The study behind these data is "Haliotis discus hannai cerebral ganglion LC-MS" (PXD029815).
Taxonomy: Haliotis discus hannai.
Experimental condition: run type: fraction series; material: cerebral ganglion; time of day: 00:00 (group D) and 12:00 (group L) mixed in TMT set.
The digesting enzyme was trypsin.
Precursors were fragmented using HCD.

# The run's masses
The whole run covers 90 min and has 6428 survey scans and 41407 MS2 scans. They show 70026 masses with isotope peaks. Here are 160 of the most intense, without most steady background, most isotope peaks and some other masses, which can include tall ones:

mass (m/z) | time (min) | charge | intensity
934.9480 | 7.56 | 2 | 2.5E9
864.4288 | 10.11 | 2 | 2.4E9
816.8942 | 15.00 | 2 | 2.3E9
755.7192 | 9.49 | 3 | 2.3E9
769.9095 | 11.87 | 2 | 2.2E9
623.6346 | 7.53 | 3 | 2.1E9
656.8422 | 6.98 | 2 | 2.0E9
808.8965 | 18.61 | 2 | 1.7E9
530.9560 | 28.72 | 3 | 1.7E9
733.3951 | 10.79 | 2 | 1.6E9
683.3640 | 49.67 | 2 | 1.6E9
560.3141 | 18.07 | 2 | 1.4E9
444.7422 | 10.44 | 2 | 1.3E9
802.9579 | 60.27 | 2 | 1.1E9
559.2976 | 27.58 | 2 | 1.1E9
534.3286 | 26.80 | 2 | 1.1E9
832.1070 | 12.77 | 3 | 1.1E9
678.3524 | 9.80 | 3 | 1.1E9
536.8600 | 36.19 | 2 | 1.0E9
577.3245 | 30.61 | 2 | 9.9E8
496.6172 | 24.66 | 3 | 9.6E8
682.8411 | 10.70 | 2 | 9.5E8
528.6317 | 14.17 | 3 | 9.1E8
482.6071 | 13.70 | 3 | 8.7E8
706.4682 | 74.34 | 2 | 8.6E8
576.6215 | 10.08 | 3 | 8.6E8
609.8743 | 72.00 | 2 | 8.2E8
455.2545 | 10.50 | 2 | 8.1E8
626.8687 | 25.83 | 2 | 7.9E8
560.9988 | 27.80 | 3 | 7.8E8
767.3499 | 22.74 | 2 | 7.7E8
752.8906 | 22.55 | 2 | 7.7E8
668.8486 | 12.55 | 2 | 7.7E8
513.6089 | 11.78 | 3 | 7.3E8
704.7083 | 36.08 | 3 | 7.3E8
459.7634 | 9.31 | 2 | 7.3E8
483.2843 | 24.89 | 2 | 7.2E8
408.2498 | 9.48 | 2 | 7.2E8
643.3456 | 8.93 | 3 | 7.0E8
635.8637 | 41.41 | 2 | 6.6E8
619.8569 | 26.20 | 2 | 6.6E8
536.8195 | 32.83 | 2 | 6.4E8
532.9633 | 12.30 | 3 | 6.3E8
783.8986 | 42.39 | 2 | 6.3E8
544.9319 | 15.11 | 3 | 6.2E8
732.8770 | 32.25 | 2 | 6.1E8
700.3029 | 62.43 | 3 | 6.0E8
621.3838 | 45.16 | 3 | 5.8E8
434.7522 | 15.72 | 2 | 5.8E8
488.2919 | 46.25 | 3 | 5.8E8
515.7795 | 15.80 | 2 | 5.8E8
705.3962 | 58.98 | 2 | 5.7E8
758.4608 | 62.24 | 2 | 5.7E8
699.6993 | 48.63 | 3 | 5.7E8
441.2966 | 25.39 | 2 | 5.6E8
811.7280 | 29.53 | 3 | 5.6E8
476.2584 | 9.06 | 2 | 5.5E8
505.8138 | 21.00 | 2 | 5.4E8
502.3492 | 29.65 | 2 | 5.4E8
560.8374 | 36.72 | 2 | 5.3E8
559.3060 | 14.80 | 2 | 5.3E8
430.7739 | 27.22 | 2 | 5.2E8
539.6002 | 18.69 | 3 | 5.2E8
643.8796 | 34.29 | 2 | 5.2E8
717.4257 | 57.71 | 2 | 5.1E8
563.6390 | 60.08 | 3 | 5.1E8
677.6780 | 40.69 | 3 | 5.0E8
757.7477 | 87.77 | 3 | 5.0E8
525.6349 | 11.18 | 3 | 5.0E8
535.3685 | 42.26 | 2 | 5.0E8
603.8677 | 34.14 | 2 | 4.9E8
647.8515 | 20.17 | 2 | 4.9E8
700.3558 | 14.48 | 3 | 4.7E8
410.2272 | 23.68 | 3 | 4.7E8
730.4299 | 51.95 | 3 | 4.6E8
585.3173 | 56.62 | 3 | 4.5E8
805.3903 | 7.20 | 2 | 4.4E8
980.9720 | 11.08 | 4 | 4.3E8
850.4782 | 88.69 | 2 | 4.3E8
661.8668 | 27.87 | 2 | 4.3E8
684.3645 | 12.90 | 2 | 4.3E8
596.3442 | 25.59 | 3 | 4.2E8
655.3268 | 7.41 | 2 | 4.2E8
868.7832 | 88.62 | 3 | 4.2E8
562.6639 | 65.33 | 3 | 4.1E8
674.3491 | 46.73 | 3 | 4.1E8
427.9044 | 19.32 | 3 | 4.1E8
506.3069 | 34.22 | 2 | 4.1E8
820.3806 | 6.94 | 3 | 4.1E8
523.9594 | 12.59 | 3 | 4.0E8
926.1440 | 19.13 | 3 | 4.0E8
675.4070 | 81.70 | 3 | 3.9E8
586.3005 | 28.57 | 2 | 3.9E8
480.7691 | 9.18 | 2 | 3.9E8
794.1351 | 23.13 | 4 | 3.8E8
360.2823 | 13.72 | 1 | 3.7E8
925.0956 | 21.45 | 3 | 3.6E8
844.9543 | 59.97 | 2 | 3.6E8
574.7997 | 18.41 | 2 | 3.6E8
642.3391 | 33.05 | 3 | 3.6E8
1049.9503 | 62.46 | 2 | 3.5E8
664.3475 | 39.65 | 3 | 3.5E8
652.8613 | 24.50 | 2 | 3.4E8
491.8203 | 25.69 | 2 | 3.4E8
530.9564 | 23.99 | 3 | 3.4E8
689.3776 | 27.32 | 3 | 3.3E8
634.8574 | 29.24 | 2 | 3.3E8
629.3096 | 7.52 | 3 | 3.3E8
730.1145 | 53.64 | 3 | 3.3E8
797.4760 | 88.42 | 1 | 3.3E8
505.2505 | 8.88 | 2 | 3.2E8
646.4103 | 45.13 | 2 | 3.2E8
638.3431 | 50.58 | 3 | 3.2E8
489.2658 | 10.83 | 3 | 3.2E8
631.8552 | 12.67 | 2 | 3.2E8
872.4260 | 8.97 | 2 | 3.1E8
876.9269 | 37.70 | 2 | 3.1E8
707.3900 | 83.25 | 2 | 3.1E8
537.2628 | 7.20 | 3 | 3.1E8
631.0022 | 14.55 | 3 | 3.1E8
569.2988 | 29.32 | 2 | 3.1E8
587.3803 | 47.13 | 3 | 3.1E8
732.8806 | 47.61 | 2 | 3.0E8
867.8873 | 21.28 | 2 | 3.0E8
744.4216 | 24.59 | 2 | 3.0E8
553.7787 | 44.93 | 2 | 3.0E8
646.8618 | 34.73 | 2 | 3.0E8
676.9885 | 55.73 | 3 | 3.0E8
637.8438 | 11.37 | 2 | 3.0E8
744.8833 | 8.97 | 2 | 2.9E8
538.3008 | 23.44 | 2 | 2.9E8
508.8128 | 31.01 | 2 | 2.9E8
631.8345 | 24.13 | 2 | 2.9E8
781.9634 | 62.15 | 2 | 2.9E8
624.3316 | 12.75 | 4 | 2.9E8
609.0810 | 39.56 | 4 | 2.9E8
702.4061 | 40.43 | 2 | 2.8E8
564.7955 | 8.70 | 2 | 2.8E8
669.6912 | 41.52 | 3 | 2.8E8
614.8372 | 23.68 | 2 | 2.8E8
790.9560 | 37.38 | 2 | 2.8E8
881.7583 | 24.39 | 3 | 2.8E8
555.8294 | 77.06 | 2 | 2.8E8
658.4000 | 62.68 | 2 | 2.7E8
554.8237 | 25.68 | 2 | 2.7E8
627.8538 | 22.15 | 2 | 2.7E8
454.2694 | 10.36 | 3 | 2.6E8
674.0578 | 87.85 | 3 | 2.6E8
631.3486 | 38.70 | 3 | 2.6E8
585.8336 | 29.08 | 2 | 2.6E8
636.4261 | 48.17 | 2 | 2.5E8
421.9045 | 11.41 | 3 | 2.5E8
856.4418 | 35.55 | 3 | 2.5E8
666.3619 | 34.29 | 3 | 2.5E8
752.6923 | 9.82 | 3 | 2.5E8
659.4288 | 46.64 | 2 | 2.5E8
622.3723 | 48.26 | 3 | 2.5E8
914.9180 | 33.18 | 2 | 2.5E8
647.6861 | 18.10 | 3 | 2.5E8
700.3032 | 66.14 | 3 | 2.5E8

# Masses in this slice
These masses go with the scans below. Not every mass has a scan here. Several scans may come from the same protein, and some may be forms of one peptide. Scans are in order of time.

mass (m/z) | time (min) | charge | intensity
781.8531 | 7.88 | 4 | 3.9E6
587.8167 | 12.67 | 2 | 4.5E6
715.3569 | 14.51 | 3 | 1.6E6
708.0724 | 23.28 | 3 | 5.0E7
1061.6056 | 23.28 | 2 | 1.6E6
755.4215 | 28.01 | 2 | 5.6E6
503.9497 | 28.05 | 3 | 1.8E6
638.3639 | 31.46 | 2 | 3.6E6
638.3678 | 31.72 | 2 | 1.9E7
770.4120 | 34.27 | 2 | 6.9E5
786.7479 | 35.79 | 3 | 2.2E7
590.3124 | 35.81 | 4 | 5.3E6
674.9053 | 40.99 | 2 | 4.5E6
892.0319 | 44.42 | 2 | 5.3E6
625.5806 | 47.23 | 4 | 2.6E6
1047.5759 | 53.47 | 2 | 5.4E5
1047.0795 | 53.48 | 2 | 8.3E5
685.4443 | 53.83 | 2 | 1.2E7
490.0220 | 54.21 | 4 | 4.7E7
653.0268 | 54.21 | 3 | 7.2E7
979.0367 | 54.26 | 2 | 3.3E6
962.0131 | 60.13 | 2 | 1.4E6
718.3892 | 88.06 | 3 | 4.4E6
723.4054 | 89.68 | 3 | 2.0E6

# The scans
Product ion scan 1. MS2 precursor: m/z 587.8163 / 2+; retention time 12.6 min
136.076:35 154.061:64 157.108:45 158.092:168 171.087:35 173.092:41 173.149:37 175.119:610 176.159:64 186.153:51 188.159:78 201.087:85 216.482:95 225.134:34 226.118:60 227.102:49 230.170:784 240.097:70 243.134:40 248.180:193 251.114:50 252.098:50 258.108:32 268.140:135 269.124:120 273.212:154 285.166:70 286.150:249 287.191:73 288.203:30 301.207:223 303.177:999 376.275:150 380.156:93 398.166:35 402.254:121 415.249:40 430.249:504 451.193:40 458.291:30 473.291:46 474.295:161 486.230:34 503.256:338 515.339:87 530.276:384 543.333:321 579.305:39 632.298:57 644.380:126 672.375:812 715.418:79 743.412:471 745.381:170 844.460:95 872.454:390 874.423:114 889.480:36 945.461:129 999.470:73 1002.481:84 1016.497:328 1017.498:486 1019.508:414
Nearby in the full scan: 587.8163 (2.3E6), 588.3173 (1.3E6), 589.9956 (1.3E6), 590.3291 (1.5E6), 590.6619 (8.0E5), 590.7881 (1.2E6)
Assignment: [TMT6plex]-AELEAEQR, 99%
Protein: Paramyosin (A0A286QYA2, Haliotis discus)
Peak annotations: 157.11 y1-H2O; 158.09 y1-NH3; 173.09 int EA-CO; 175.12 y1; 201.09 int EA; 230.17 cleaved tag; 240.10 int EQ-H2O; 243.13 int EL; 258.11 int EQ; 273.21 a1; 285.17 y2-H2O; 286.15 y2-NH3; 301.21 b1; 303.18 y2; 402.25 a2; 430.25 b2; 486.23 y4-NH3; 503.26 y4; 515.34 a3; 543.33 b3; 579.31 precursor-NH3++; 632.30 y5; 644.38 a4; 672.38 b4; 715.42 a5; 743.41 b5; 745.38 y6; 844.46 a6; 872.45 b6; 874.42 y7

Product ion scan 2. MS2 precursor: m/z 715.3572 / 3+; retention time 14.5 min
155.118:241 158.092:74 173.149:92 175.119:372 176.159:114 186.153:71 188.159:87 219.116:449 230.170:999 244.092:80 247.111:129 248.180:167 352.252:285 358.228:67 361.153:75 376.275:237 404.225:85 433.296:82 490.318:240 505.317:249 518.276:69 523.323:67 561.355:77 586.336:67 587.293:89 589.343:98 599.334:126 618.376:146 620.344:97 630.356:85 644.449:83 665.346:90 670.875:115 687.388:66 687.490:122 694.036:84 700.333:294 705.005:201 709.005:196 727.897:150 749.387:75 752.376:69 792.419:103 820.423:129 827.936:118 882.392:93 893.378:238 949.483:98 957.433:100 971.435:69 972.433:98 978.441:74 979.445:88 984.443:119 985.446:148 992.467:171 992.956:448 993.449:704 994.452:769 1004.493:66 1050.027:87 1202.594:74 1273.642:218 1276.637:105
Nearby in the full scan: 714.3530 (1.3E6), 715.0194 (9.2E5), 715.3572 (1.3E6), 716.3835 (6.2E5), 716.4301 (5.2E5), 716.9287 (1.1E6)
Assignment: M[Oxidation]VNEAENYK[TMT6plex]AEDEK[TMT6plex], 99%
Protein: Heat shock protein 70 (Q2MJK5, Haliotis discus)
Peak annotations: 219.12 a2; 230.17 cleaved tag; 247.11 b2; 361.15 b3; 376.28 y1; 505.32 y2; 589.34 y6++; 620.34 y3; 670.88 y7++; 727.90 y8++; 749.39 y4; 792.42 y9++; 820.42 y5; 827.94 y10++; 949.48 y12++

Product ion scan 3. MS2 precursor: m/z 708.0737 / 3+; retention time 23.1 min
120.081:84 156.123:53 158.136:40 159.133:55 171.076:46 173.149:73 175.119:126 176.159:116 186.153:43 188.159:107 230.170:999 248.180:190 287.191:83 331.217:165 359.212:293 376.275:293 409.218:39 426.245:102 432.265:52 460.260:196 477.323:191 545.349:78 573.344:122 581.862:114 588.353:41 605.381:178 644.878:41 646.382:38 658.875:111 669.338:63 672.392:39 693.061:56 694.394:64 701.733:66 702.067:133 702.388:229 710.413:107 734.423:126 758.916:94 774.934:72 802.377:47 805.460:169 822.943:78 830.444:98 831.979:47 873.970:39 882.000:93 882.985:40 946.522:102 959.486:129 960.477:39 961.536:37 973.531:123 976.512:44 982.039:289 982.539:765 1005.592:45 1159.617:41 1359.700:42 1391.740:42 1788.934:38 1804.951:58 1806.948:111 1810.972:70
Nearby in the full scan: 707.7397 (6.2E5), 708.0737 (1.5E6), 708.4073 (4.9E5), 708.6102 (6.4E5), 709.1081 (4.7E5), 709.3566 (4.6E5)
Assignment: [TMT6plex]-ETIEQEK[TMT6plex]AEQTK[TMT6plex] as its M+1 isotope, 99%
Protein: Thymosin beta (A0A8F5VSA1, Haliotis discus)
Peak annotations: 230.17 cleaved tag; 331.22 a1; 359.21 b1; 376.28 y1; 432.27 a2; 460.26 b2; 477.32 y2; 545.35 a3; 573.34 b3; 581.86 y6++; 588.35 y3-NH3; 605.38 y3; 646.38 y7++; 658.88 b7++; 694.39 b8++; 701.73 precursor-H2O+++; 702.07 precursor-NH3+++; 702.39 b4; 710.41 y8++; 734.42 y4; 758.92 b9++; 774.93 y9++; 805.46 y5; 822.94 b10++; 830.44 b5; 882.00 y11++; 959.49 b6

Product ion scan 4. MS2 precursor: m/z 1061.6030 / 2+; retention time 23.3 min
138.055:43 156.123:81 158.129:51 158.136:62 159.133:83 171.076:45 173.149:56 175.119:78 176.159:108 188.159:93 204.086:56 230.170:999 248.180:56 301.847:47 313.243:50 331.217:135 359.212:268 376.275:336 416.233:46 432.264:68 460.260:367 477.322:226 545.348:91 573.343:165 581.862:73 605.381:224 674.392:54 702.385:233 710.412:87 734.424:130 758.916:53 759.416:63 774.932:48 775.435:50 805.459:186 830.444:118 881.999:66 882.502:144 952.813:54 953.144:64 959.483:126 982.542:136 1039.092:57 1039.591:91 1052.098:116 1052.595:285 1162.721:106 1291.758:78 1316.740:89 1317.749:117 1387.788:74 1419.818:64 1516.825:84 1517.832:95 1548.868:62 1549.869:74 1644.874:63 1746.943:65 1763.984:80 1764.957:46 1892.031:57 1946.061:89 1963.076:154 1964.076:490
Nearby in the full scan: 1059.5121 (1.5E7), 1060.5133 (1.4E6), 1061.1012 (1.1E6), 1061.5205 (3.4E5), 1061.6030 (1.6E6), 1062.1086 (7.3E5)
Assignment: [TMT6plex]-ETIEQEK[TMT6plex]AEQTK[TMT6plex] as its M+1 isotope, 99%
Protein: Thymosin beta (A0A8F5VSA1, Haliotis discus)
Peak annotations: 230.17 cleaved tag; 331.22 a1; 359.21 b1; 376.28 y1; 432.26 a2; 460.26 b2; 477.32 y2; 545.35 a3; 573.34 b3; 581.86 y6++; 605.38 y3; 674.39 a4; 702.39 b4; 710.41 y8++; 734.42 y4; 758.92 b9++; 759.42 b9++ isotope; 774.93 y9++; 775.44 y9++ isotope; 805.46 y5; 830.44 b5; 882.00 y11++; 882.50 y11++ isotope; 959.48 b6; 1052.10 precursor-H2O++; 1052.60 precursor-NH3++; 1162.72 y6; 1291.76 y7; 1316.74 b7; 1317.75 b7 isotope; 1387.79 b8; 1419.82 y8; 1516.83 b9; 1517.83 b9 isotope; 1548.87 y9; 1549.87 y9 isotope; 1644.87 b10

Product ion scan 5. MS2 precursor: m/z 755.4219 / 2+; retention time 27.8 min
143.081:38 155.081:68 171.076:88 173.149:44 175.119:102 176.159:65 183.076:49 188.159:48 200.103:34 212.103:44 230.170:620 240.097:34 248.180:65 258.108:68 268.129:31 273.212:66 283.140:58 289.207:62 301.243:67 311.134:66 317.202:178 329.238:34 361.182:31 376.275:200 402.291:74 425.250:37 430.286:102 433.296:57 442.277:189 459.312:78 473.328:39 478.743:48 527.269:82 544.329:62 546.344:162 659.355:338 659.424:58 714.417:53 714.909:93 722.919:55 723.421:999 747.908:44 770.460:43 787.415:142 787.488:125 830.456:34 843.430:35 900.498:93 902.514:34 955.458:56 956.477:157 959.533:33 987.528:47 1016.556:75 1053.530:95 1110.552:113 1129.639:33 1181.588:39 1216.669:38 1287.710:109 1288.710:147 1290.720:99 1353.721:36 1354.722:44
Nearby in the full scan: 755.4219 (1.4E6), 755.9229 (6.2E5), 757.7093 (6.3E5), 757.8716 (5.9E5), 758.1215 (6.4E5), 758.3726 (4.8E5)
Assignment: [TMT6plex]-SINDQLSM[Oxidation]K[TMT6plex], 99%
Protein: Paramyosin (A0A286QYA2, Haliotis discus)
Peak annotations: 230.17 cleaved tag; 289.21 a1; 317.20 b1; 376.28 y1; 402.29 a2; 430.29 b2; 459.31 y2-CH4SO; 544.33 b3; 546.34 y3-CH4SO; 659.36 b4; 659.42 y4-CH4SO; 723.42 y4; 787.42 b5; 787.49 y5-CH4SO; 900.50 b6; 902.51 y6-CH4SO; 959.53 a7; 987.53 b7; 1016.56 y7-CH4SO; 1129.64 y8-CH4SO

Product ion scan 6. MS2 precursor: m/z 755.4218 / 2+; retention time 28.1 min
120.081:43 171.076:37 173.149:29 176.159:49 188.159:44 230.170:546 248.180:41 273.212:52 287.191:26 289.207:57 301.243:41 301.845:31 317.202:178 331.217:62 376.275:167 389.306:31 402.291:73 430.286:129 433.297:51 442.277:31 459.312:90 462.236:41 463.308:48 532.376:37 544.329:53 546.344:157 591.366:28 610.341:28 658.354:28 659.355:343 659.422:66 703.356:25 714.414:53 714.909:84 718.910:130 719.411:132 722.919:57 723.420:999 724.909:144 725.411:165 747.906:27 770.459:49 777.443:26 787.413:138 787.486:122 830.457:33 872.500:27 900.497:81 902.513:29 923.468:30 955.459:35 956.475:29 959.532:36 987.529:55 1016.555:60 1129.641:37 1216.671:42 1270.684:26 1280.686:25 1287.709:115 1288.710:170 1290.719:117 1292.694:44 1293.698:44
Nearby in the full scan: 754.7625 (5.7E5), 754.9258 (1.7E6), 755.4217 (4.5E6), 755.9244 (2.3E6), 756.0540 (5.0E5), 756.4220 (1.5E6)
Same precursor as scan 5 and at about the same time. Shared peaks include that scan's b2, b3, b4, b5, b6, b7, y1 and y4.
Assignment: [TMT6plex]-SINDQLSM[Oxidation]K[TMT6plex], 99%
Protein: Paramyosin (A0A286QYA2, Haliotis discus)
Peak annotations: 230.17 cleaved tag; 289.21 a1; 317.20 b1; 376.28 y1; 402.29 a2; 430.29 b2; 459.31 y2-CH4SO; 544.33 b3; 546.34 y3-CH4SO; 610.34 y3; 659.36 b4; 723.42 y4; 787.41 b5; 787.49 y5-CH4SO; 872.50 a6; 900.50 b6; 902.51 y6-CH4SO; 959.53 a7; 987.53 b7; 1016.56 y7-CH4SO; 1129.64 y8-CH4SO

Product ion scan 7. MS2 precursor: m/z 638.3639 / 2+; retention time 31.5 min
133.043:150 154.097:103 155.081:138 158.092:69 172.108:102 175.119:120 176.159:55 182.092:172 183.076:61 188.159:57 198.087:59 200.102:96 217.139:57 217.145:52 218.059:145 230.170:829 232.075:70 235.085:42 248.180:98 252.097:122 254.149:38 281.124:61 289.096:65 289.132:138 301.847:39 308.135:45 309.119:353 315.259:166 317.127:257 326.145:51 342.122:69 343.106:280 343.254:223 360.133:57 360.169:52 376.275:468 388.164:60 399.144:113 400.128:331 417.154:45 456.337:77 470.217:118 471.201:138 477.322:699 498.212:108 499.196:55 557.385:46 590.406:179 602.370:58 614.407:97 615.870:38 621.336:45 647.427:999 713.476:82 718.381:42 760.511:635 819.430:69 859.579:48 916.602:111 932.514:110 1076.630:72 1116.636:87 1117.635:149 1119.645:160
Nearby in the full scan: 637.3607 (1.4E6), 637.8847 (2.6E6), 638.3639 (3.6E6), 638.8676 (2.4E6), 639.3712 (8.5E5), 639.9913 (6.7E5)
Assignment: QAC[Carbamidomethyl]GVIGITK[TMT6plex], 90%
Protein: Superoxide dismutase [Cu-Zn] (A0A5K5D8D9, Haliotis discus)
Peak annotations: 133.04 Imm-C(cam); 172.11 a2; 182.09 b2-H2O; 183.08 b2-NH3; 200.10 b2; 218.06 int C[Carbamidomethyl]G; 230.17 cleaved tag; 232.08 int AC[Carbamidomethyl]; 289.10 int AC[Carbamidomethyl]G; 317.13 int C[Carbamidomethyl]GV; 342.12 b3-H2O; 343.11 b3-NH3; 360.13 b3; 376.28 y1; 388.16 int AC[Carbamidomethyl]GV; 399.14 b4-H2O; 400.13 b4-NH3; 417.15 b4; 477.32 y2; 498.21 b5-H2O; 499.20 b5-NH3; 590.41 y3; 647.43 y4; 760.51 y5; 859.58 y6; 916.60 y7; 1076.63 y8

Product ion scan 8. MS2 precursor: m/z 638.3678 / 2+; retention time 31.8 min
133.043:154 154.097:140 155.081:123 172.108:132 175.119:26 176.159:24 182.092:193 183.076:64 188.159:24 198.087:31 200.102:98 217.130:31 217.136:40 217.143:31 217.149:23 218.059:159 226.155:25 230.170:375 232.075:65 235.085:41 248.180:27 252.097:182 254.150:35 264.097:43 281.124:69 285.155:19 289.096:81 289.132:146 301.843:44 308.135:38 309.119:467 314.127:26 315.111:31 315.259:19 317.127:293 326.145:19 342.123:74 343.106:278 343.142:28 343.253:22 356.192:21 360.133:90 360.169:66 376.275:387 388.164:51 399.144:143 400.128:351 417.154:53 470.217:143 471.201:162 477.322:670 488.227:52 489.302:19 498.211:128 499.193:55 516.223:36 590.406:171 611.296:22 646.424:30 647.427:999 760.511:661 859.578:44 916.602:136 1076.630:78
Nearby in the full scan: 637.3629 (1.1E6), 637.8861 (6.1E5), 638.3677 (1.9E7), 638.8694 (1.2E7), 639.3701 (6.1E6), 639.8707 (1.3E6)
The same precursor as scan 7 and at about the same time. The peaks in common include scan 7's y1, y2, y3, y4, y5, y6, y7 and y8.
Assignment: QAC[Carbamidomethyl]GVIGITK[TMT6plex], 99%
Protein: Superoxide dismutase [Cu-Zn] (A0A5K5D8D9, Haliotis discus)
Peak annotations: 133.04 Imm-C(cam); 172.11 a2; 182.09 b2-H2O; 183.08 b2-NH3; 200.10 b2; 218.06 int C[Carbamidomethyl]G; 230.17 cleaved tag; 232.08 int AC[Carbamidomethyl]; 289.10 int AC[Carbamidomethyl]G; 317.13 int C[Carbamidomethyl]GV; 342.12 b3-H2O; 343.11 b3-NH3; 360.13 b3; 376.28 y1; 388.16 int AC[Carbamidomethyl]GV; 399.14 b4-H2O; 400.13 b4-NH3; 417.15 b4; 477.32 y2; 488.23 a5; 498.21 b5-H2O; 499.19 b5-NH3; 516.22 b5; 590.41 y3; 611.30 b6-H2O; 647.43 y4; 760.51 y5; 859.58 y6; 916.60 y7; 1076.63 y8

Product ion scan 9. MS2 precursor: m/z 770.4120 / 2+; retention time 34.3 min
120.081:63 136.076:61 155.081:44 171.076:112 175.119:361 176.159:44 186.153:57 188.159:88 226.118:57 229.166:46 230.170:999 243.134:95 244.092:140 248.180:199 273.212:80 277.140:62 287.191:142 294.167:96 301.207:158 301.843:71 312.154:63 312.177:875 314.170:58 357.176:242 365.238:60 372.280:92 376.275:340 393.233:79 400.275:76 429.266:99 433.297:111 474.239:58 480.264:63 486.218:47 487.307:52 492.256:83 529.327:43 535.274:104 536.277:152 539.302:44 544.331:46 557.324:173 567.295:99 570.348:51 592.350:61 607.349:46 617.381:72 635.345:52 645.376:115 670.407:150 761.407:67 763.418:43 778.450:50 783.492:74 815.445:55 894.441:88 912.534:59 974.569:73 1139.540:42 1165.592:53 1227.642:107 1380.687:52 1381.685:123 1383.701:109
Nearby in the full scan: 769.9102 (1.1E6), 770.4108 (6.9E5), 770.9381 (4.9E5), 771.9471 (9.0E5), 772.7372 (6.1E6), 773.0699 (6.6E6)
Assignment: [TMT6plex]-AQQLIEEADHR as its M+1 isotope, 99%
Protein: Paramyosin (A0A286QYA2, Haliotis discus)
Peak annotations: 175.12 y1; 230.17 cleaved tag; 273.21 a1; 294.17 y2-H2O; 301.21 b1; 312.18 y2; 429.27 b2; 529.33 a3; 557.32 b3; 670.41 b4; 783.49 b5; 912.53 b6; 1227.64 b9

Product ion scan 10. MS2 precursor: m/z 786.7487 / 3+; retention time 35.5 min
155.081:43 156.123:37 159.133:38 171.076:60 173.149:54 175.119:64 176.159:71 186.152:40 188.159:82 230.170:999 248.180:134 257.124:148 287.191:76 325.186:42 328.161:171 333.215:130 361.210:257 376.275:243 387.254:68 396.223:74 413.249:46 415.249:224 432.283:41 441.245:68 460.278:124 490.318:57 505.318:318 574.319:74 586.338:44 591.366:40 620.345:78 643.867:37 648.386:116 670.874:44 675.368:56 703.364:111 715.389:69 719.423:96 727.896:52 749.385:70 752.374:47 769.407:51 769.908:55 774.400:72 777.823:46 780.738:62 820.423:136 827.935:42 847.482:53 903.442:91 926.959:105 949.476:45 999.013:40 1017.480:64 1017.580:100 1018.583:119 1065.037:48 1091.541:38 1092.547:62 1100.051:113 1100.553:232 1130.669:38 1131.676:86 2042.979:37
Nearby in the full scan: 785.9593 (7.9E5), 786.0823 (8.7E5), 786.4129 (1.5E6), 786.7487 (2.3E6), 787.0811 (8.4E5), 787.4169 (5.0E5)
Assignment: [TMT6plex]-MVNEAENYK[TMT6plex]AEDEK[TMT6plex] as its M+1 isotope, 99%
Protein: Heat shock protein 70 (Q2MJK5, Haliotis discus)
Peak annotations: 230.17 cleaved tag; 333.22 a1; 361.21 b1; 376.28 y1; 432.28 a2; 460.28 b2; 505.32 y2; 574.32 b3; 620.35 y3; 670.87 y7++; 675.37 a4; 703.36 b4; 727.90 y8++; 749.39 y4; 769.41 b9++; 769.91 b9++ isotope; 774.40 b5; 780.74 precursor-NH3+++; 820.42 y5; 827.94 y10++; 903.44 b6; 926.96 b12++; 949.48 y12++; 999.01 y13++; 1017.48 b7

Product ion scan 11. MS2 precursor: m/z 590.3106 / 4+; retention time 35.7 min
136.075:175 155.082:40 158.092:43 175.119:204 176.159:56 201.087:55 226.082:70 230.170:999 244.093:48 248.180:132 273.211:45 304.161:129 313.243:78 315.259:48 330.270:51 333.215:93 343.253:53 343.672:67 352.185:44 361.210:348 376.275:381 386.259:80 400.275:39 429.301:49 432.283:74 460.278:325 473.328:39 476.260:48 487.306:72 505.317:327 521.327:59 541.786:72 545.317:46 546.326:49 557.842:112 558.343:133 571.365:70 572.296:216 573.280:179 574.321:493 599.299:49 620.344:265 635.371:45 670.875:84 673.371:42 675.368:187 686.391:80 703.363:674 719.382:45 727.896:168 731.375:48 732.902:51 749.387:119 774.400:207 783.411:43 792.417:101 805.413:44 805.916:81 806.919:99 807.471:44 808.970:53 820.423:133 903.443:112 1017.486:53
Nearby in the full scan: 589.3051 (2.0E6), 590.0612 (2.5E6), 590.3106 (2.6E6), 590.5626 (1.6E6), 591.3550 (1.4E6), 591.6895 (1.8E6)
Assignment: [TMT6plex]-MVNEAENYK[TMT6plex]AEDEK[TMT6plex] as its M+1 isotope, 99%
Protein: Heat shock protein 70 (Q2MJK5, Haliotis discus)
Peak annotations: 136.08 Imm-Y; 201.09 int EA; 226.08 int NE-H2O; 230.17 cleaved tag; 244.09 int NE; 333.22 a1; 361.21 b1; 376.28 y1; 429.30 int K[TMT6plex]A; 432.28 a2; 460.28 b2; 487.31 y2-H2O; 505.32 y2; 521.33 int YK[TMT6plex]; 546.33 a3; 558.34 int K[TMT6plex]AE; 574.32 b3; 620.34 y3; 635.37 int NYK[TMT6plex]; 670.88 y7++; 673.37 int K[TMT6plex]AED; 675.37 a4; 703.36 b4; 719.38 y8-NH3++; 727.90 y8++; 731.38 y4-H2O; 749.39 y4; 774.40 b5; 783.41 y9-H2O++; 792.42 y9++; 820.42 y5; 903.44 b6; 1017.49 b7

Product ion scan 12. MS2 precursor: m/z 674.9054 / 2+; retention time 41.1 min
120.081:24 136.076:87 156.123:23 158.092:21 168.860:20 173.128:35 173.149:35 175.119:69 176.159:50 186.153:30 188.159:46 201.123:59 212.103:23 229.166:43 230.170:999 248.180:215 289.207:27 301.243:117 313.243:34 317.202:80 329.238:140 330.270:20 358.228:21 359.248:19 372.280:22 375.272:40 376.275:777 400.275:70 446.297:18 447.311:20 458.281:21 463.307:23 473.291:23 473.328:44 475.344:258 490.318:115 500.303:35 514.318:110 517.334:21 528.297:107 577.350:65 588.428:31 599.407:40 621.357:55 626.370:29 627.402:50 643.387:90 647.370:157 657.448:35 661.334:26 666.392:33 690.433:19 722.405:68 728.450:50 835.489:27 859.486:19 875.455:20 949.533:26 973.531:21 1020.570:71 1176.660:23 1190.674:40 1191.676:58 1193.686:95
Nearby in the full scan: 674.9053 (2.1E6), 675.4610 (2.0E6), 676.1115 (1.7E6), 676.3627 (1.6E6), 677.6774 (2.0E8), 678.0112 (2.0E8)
Assignment: [TMT6plex]-VANLTMNK[TMT6plex], 99%
Protein: Paramyosin (A0A286QYA2, Haliotis discus)
Peak annotations: 230.17 cleaved tag; 301.24 a1; 329.24 b1; 359.25 y1-NH3; 372.28 a2; 376.28 y1; 400.28 b2; 473.29 y2-NH3; 490.32 y2; 514.32 b3; 599.41 a4; 621.36 y3; 627.40 b4; 666.39 precursor-NH3++; 722.41 y4; 728.45 b5; 835.49 y5; 859.49 b6; 949.53 y6; 973.53 b7; 1020.57 y7

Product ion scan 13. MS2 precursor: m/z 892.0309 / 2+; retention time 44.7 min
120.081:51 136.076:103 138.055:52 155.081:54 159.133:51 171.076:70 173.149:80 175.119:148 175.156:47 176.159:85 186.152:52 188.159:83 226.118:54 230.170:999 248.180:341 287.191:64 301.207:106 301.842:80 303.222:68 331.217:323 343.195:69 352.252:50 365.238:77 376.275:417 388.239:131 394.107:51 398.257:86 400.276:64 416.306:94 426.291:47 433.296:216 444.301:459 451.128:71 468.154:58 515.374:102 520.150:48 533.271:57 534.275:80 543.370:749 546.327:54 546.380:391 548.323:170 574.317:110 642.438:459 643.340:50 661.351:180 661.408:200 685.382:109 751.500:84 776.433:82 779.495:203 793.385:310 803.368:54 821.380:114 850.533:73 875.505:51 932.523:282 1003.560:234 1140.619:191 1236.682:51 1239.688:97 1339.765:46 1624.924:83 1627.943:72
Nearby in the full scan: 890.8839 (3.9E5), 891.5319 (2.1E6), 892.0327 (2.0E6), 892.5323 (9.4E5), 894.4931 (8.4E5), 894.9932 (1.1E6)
Assignment: [TMT6plex]-TIVVHAGVDDLGK[TMT6plex] as its M+1 isotope, 99%
Protein: Superoxide dismutase [Cu-Zn] (A0A5K5D8D9, Haliotis discus)
Peak annotations: 230.17 cleaved tag; 303.22 a1; 331.22 b1; 376.28 y1; 416.31 a2; 426.29 b2-H2O; 433.30 y2; 444.30 b2; 515.37 a3; 543.37 b3; 546.38 y3; 642.44 b4; 661.41 y4; 751.50 a5; 776.43 y5; 779.50 b5; 850.53 b6; 875.51 y6; 932.52 y7; 1003.56 y8; 1140.62 y9; 1236.68 b10; 1239.69 y10

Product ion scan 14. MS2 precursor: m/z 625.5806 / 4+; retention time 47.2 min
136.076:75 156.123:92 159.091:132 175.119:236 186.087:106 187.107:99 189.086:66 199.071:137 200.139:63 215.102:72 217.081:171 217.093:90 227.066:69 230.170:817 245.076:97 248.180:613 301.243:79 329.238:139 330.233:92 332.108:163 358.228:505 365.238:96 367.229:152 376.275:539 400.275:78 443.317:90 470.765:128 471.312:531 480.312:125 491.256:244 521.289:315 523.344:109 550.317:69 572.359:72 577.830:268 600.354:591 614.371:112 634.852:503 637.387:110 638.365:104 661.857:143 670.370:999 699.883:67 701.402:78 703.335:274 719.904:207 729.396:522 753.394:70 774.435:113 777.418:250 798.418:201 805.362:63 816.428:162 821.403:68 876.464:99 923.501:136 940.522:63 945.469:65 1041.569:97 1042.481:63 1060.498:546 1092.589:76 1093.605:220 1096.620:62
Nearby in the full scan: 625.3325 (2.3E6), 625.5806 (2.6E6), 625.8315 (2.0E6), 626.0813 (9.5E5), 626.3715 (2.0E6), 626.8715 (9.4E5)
Assignment: [TMT6plex]-QIEESEDVANLTMNK[TMT6plex]YR as its M+1 isotope, 99%
Protein: Paramyosin (A0A286QYA2, Haliotis discus)
Peak annotations: 136.08 Imm-Y; 175.12 y1; 186.09 int AN; 187.11 int DV-CO; 189.09 int ES-CO; 199.07 int ES-H2O; 215.10 int DV; 217.08 int ES; 227.07 int ED-H2O; 230.17 cleaved tag; 245.08 int ED; 330.23 a1; 332.11 int SED; 358.23 b1; 443.32 a2; 470.77 y5++; 471.31 b2; 521.29 y6++; 572.36 a3; 577.83 y7++; 600.35 b3; 634.85 y8++; 661.86 y9-NH3++; 670.37 y9++; 701.40 a4; 719.90 y10++; 729.40 b4; 777.42 y11++; 798.42 b5-H2O; 816.43 b5; 923.50 y5-NH3; 940.52 y5; 945.47 b6; 1041.57 y6; 1042.48 b7-H2O; 1060.50 b7

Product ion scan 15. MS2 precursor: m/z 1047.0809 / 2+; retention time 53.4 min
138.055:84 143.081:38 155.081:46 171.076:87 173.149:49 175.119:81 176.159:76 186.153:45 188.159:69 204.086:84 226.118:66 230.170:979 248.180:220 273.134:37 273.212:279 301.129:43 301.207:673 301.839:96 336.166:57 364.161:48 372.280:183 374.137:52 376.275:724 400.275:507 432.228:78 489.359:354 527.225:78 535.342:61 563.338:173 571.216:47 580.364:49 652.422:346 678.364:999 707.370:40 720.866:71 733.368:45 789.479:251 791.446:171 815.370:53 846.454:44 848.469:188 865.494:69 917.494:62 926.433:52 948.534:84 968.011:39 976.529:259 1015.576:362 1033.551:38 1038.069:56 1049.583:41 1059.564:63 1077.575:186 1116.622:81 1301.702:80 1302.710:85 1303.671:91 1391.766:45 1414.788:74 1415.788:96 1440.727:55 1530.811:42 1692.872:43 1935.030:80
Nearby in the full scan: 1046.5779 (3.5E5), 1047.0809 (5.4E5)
Assignment: [TMT6plex]-AVYDLGQTPEHYIK[TMT6plex] as its M+1 isotope, 99%
Protein: Metalloprotease (A0A0E3IRT4, Haliotis discus)
Peak annotations: 230.17 cleaved tag; 273.13 int HY-CO; 273.21 a1; 301.13 int HY; 301.21 b1; 364.16 int PEH; 372.28 a2; 376.28 y1; 400.28 b2; 489.36 y2; 527.23 int PEHY; 535.34 a3; 563.34 b3; 652.42 y3; 678.36 b4; 720.87 b11++; 789.48 y4; 791.45 b5; 848.47 b6; 948.53 a7; 976.53 b7; 1015.58 y6; 1038.07 precursor-NH3++; 1049.58 a8; 1059.56 b8-H2O; 1077.58 b8; 1116.62 y7; 1301.70 y9; 1302.71 y9 isotope; 1303.67 b10; 1414.79 y10; 1415.79 y10 isotope; 1440.73 b11; 1692.87 y12

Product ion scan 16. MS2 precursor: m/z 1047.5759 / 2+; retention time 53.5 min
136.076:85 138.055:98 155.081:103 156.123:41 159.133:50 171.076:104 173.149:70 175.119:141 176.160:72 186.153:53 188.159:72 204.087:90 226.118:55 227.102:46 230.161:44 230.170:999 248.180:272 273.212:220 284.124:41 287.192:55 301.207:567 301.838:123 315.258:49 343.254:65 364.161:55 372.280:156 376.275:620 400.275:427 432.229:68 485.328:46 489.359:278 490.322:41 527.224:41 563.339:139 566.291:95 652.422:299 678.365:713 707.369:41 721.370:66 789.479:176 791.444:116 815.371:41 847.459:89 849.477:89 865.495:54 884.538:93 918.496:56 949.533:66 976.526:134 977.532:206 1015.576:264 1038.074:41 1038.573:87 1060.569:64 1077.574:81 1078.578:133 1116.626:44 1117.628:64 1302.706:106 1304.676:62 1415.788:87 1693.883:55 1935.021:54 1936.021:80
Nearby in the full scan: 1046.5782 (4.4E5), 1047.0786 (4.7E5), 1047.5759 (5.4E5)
Assignment: [TMT6plex]-AVYDLGQTPEHYIK[TMT6plex] as its M+2 isotope, 65% / [TMT6plex]-AVYDLGQ[Deamidated]TPEHYIK[TMT6plex] as its M+1 isotope, 35%
Either deamidation, or the instrument picked a heavier isotope.
Protein: Metalloprotease (A0A0E3IRT4, Haliotis discus)
Peak annotations (first sequence): 136.08 Imm-Y; 227.10 int PE; 230.17 cleaved tag; 273.21 a1; 301.21 b1; 364.16 int PEH; 372.28 a2; 376.28 y1; 400.28 b2; 489.36 y2; 527.22 int PEHY; 563.34 b3; 652.42 y3; 678.37 b4; 789.48 y4; 791.44 b5; 976.53 b7; 977.53 b7 isotope; 1015.58 y6; 1077.57 b8; 1078.58 b8 isotope; 1116.63 y7; 1117.63 y7 isotope

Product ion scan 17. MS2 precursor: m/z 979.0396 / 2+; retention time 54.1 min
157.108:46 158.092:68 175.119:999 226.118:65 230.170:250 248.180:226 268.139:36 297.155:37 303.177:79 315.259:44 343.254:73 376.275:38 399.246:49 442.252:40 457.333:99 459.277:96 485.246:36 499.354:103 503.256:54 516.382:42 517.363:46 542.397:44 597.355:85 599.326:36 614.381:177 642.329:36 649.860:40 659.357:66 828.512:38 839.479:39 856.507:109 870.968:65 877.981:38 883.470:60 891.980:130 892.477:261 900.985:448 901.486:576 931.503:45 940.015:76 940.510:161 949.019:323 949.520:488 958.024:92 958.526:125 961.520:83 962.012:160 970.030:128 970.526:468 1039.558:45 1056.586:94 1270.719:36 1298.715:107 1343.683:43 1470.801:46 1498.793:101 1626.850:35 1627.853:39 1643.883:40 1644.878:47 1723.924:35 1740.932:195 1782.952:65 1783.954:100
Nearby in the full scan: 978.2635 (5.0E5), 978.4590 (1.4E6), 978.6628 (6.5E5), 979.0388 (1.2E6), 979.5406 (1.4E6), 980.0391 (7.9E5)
Assignment: [TMT6plex]-IRDLEAELEAEQRR, 99%
Protein: Paramyosin (A0A286QYA2, Haliotis discus)
Peak annotations: 157.11 y1-H2O; 158.09 y1-NH3; 175.12 y1; 230.17 cleaved tag; 315.26 a1; 343.25 b1; 442.25 y3-NH3; 459.28 y3; 485.25 int AEQR; 499.35 b2; 597.36 b3-NH3; 614.38 b3; 642.33 y5-NH3; 649.86 b9++; 659.36 y5; 828.51 a5; 839.48 b5-NH3; 856.51 b5; 883.47 y7-H2O; 891.98 b13++; 892.48 b13++ isotope; 901.49 y7; 970.03 precursor-H2O++; 970.53 precursor-NH3++; 1039.56 b7-NH3; 1056.59 b7; 1270.72 a9; 1298.72 b9; 1343.68 y11; 1470.80 a11; 1498.79 b11; 1626.85 b12; 1627.85 b12 isotope; 1782.95 b13; 1783.95 b13 isotope

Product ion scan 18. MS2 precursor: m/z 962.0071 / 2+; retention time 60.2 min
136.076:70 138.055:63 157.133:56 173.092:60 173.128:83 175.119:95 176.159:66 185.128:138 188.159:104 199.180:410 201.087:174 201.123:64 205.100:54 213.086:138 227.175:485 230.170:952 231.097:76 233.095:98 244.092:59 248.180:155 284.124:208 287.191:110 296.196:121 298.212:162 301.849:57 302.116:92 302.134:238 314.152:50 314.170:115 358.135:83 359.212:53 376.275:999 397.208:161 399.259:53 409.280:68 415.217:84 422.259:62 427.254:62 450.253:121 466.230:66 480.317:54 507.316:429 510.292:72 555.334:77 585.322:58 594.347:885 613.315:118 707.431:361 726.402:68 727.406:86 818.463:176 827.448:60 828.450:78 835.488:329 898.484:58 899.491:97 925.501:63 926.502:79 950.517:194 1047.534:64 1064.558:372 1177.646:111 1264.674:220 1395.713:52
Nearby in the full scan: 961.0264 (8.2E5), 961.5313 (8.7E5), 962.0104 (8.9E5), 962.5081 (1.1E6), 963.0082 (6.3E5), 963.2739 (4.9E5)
Assignment: ILAETMSINDQLSMK[TMT6plex], 99%
Protein: Paramyosin (A0A286QYA2, Haliotis discus)
Peak annotations: 157.13 int LA-CO; 173.09 int AE-CO; 173.13 int SI-CO; 185.13 int LA; 199.18 a2; 201.09 int AE; 201.12 int SI; 205.10 int TM-CO; 213.09 int ET-H2O; 227.18 b2; 230.17 cleaved tag; 231.10 int ET; 233.10 int TM; 244.09 int DQ; 284.12 int AET-H2O; 298.21 b3; 302.13 int AET; 314.17 int LAE; 358.14 int NDQ; 376.28 y1; 399.26 a4; 415.22 int LAET; 427.25 b4; 507.32 y2; 510.29 b5-H2O; 594.35 y3; 707.43 y4; 818.46 y5-NH3; 835.49 y5; 950.52 y6; 1047.53 y7-NH3; 1064.56 y7; 1177.65 y8; 1264.67 y9; 1395.71 y10

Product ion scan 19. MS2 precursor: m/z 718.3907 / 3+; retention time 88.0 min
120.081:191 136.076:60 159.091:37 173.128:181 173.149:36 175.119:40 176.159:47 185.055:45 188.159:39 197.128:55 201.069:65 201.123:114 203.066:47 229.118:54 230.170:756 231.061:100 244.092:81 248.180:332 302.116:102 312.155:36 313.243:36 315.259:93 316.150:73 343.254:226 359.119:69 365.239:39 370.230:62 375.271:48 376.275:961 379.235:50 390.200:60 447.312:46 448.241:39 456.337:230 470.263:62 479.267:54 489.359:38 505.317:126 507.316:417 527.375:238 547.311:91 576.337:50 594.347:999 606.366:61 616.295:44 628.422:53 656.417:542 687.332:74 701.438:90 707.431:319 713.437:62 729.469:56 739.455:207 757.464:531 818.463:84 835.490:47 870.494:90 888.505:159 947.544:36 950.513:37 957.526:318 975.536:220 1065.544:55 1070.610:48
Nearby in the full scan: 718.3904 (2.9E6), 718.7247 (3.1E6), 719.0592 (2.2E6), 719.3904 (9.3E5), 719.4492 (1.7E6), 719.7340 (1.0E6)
Compared with scan 18, this peptide measures about 230.15 Da heavier. Recurring here: that scan's y1, y2, y3, y4, y5 and y6.
Assignment: [TMT6plex]-ILAETMSIN[Deamidated]DQLSMK[TMT6plex], 98%
Protein: Paramyosin (A0A286QYA2, Haliotis discus)
Peak annotations: 173.13 int SI-CO; 201.12 int SI; 203.07 int N[Deamidated]D-CO; 229.12 int IN[Deamidated]; 230.17 cleaved tag; 231.06 int N[Deamidated]D; 244.09 int DQ; 315.26 a1; 316.15 int SIN[Deamidated]; 343.25 b1; 359.12 int N[Deamidated]DQ; 376.28 y1; 456.34 b2; 507.32 y2; 527.38 b3; 576.34 y3-H2O; 594.35 y3; 628.42 a4; 656.42 b4; 707.43 y4; 729.47 a5; 739.46 b5-H2O; 757.46 b5; 818.46 y5-NH3; 835.49 y5; 870.49 b6-H2O; 888.51 b6; 947.54 a7; 950.51 y6; 957.53 b7-H2O; 975.54 b7; 1065.54 y7; 1070.61 b8-H2O

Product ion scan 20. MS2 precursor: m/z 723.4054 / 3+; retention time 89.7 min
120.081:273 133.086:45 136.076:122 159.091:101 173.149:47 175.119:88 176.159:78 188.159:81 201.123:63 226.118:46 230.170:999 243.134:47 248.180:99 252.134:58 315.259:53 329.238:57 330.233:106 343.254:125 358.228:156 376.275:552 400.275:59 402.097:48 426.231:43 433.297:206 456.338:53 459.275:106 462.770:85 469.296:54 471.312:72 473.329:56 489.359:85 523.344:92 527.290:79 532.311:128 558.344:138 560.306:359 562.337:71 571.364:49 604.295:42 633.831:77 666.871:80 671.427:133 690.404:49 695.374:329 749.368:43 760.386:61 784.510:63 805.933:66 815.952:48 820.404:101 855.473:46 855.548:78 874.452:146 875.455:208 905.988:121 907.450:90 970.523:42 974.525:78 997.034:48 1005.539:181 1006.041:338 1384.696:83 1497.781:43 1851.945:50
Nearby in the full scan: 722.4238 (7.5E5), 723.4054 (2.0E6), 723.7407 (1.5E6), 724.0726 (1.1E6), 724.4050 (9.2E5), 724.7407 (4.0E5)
Assignment: [TMT6plex]-QTVLIAMEELVQEGK[TMT6plex] and a sodium ion in place of a proton (+21.982 Da), position not fixed by the fragments, 90%
Protein: Whitnin (A0A8F5VTS6, Haliotis discus)
Peak annotations: 230.17 cleaved tag; 330.23 a1; 358.23 b1; 376.28 y1; 433.30 y2; 459.28 b2; 527.29 y7++; 558.34 b3; 562.34 y3; 671.43 b4; 690.40 y4; 784.51 b5; 805.93 y12++; 855.47 y13++; 855.55 b6; 905.99 y14++; 1384.70 y10; 1497.78 y11

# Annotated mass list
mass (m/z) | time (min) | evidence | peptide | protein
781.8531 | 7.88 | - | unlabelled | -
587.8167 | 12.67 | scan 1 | [TMT6plex]-AELEAEQR | Paramyosin (A0A286QYA2)
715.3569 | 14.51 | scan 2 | M[Oxidation]VNEAENYK[TMT6plex]AEDEK[TMT6plex] | Heat shock protein 70 (Q2MJK5)
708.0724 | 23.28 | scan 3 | [TMT6plex]-ETIEQEK[TMT6plex]AEQTK[TMT6plex] as its M+1 isotope | Thymosin beta (A0A8F5VSA1)
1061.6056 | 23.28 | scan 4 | [TMT6plex]-ETIEQEK[TMT6plex]AEQTK[TMT6plex] as its M+1 isotope | Thymosin beta (A0A8F5VSA1)
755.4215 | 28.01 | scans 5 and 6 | [TMT6plex]-SINDQLSM[Oxidation]K[TMT6plex] | Paramyosin (A0A286QYA2)
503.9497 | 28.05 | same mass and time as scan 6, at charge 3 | [TMT6plex]-SINDQLSM[Oxidation]K[TMT6plex] | Paramyosin (A0A286QYA2)
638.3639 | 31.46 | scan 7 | QAC[Carbamidomethyl]GVIGITK[TMT6plex] | Superoxide dismutase [Cu-Zn] (A0A5K5D8D9)
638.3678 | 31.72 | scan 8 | QAC[Carbamidomethyl]GVIGITK[TMT6plex] | Superoxide dismutase [Cu-Zn] (A0A5K5D8D9)
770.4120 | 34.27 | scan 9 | [TMT6plex]-AQQLIEEADHR as its M+1 isotope | Paramyosin (A0A286QYA2)
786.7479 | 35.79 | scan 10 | [TMT6plex]-MVNEAENYK[TMT6plex]AEDEK[TMT6plex] as its M+1 isotope | Heat shock protein 70 (Q2MJK5)
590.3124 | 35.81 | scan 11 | [TMT6plex]-MVNEAENYK[TMT6plex]AEDEK[TMT6plex] as its M+1 isotope | Heat shock protein 70 (Q2MJK5)
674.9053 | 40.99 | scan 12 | [TMT6plex]-VANLTMNK[TMT6plex] | Paramyosin (A0A286QYA2)
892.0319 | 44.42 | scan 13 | [TMT6plex]-TIVVHAGVDDLGK[TMT6plex] as its M+1 isotope | Superoxide dismutase [Cu-Zn] (A0A5K5D8D9)
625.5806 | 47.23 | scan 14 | [TMT6plex]-QIEESEDVANLTMNK[TMT6plex]YR as its M+1 isotope | Paramyosin (A0A286QYA2)
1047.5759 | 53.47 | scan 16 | [TMT6plex]-AVYDLGQTPEHYIK[TMT6plex] as its M+2 isotope (uncertain) | Metalloprotease (A0A0E3IRT4)
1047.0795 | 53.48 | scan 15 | [TMT6plex]-AVYDLGQTPEHYIK[TMT6plex] as its M+1 isotope | Metalloprotease (A0A0E3IRT4)
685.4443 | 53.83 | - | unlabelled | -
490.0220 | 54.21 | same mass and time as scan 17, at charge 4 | [TMT6plex]-IRDLEAELEAEQRR | Paramyosin (A0A286QYA2)
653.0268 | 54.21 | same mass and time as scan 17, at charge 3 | [TMT6plex]-IRDLEAELEAEQRR | Paramyosin (A0A286QYA2)
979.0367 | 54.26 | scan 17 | [TMT6plex]-IRDLEAELEAEQRR | Paramyosin (A0A286QYA2)
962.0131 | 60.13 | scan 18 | ILAETMSINDQLSMK[TMT6plex] | Paramyosin (A0A286QYA2)
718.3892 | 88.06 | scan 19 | [TMT6plex]-ILAETMSIN[Deamidated]DQLSMK[TMT6plex] | Paramyosin (A0A286QYA2)
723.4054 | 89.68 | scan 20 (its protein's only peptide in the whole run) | [TMT6plex]-QTVLIAMEELVQEGK[TMT6plex], carrying a sodium ion in place of a proton (+21.982 Da) at an undetermined site | Whitnin (A0A8F5VTS6) (rests on one peptide)

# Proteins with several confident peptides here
- Scans 1, 5, 6, 9, 12, 14, 17, 18 and 19: 7 peptides of Paramyosin (A0A286QYA2, Haliotis discus). These scans cover residues 742-755, 783-797, 804-820 and 822-832 of its 860 residues.
- Scans 7, 8 and 13: 2 peptides of Superoxide dismutase [Cu-Zn] (A0A5K5D8D9, Haliotis discus). These scans cover residues 117-129 and 145-154 of its 154 residues.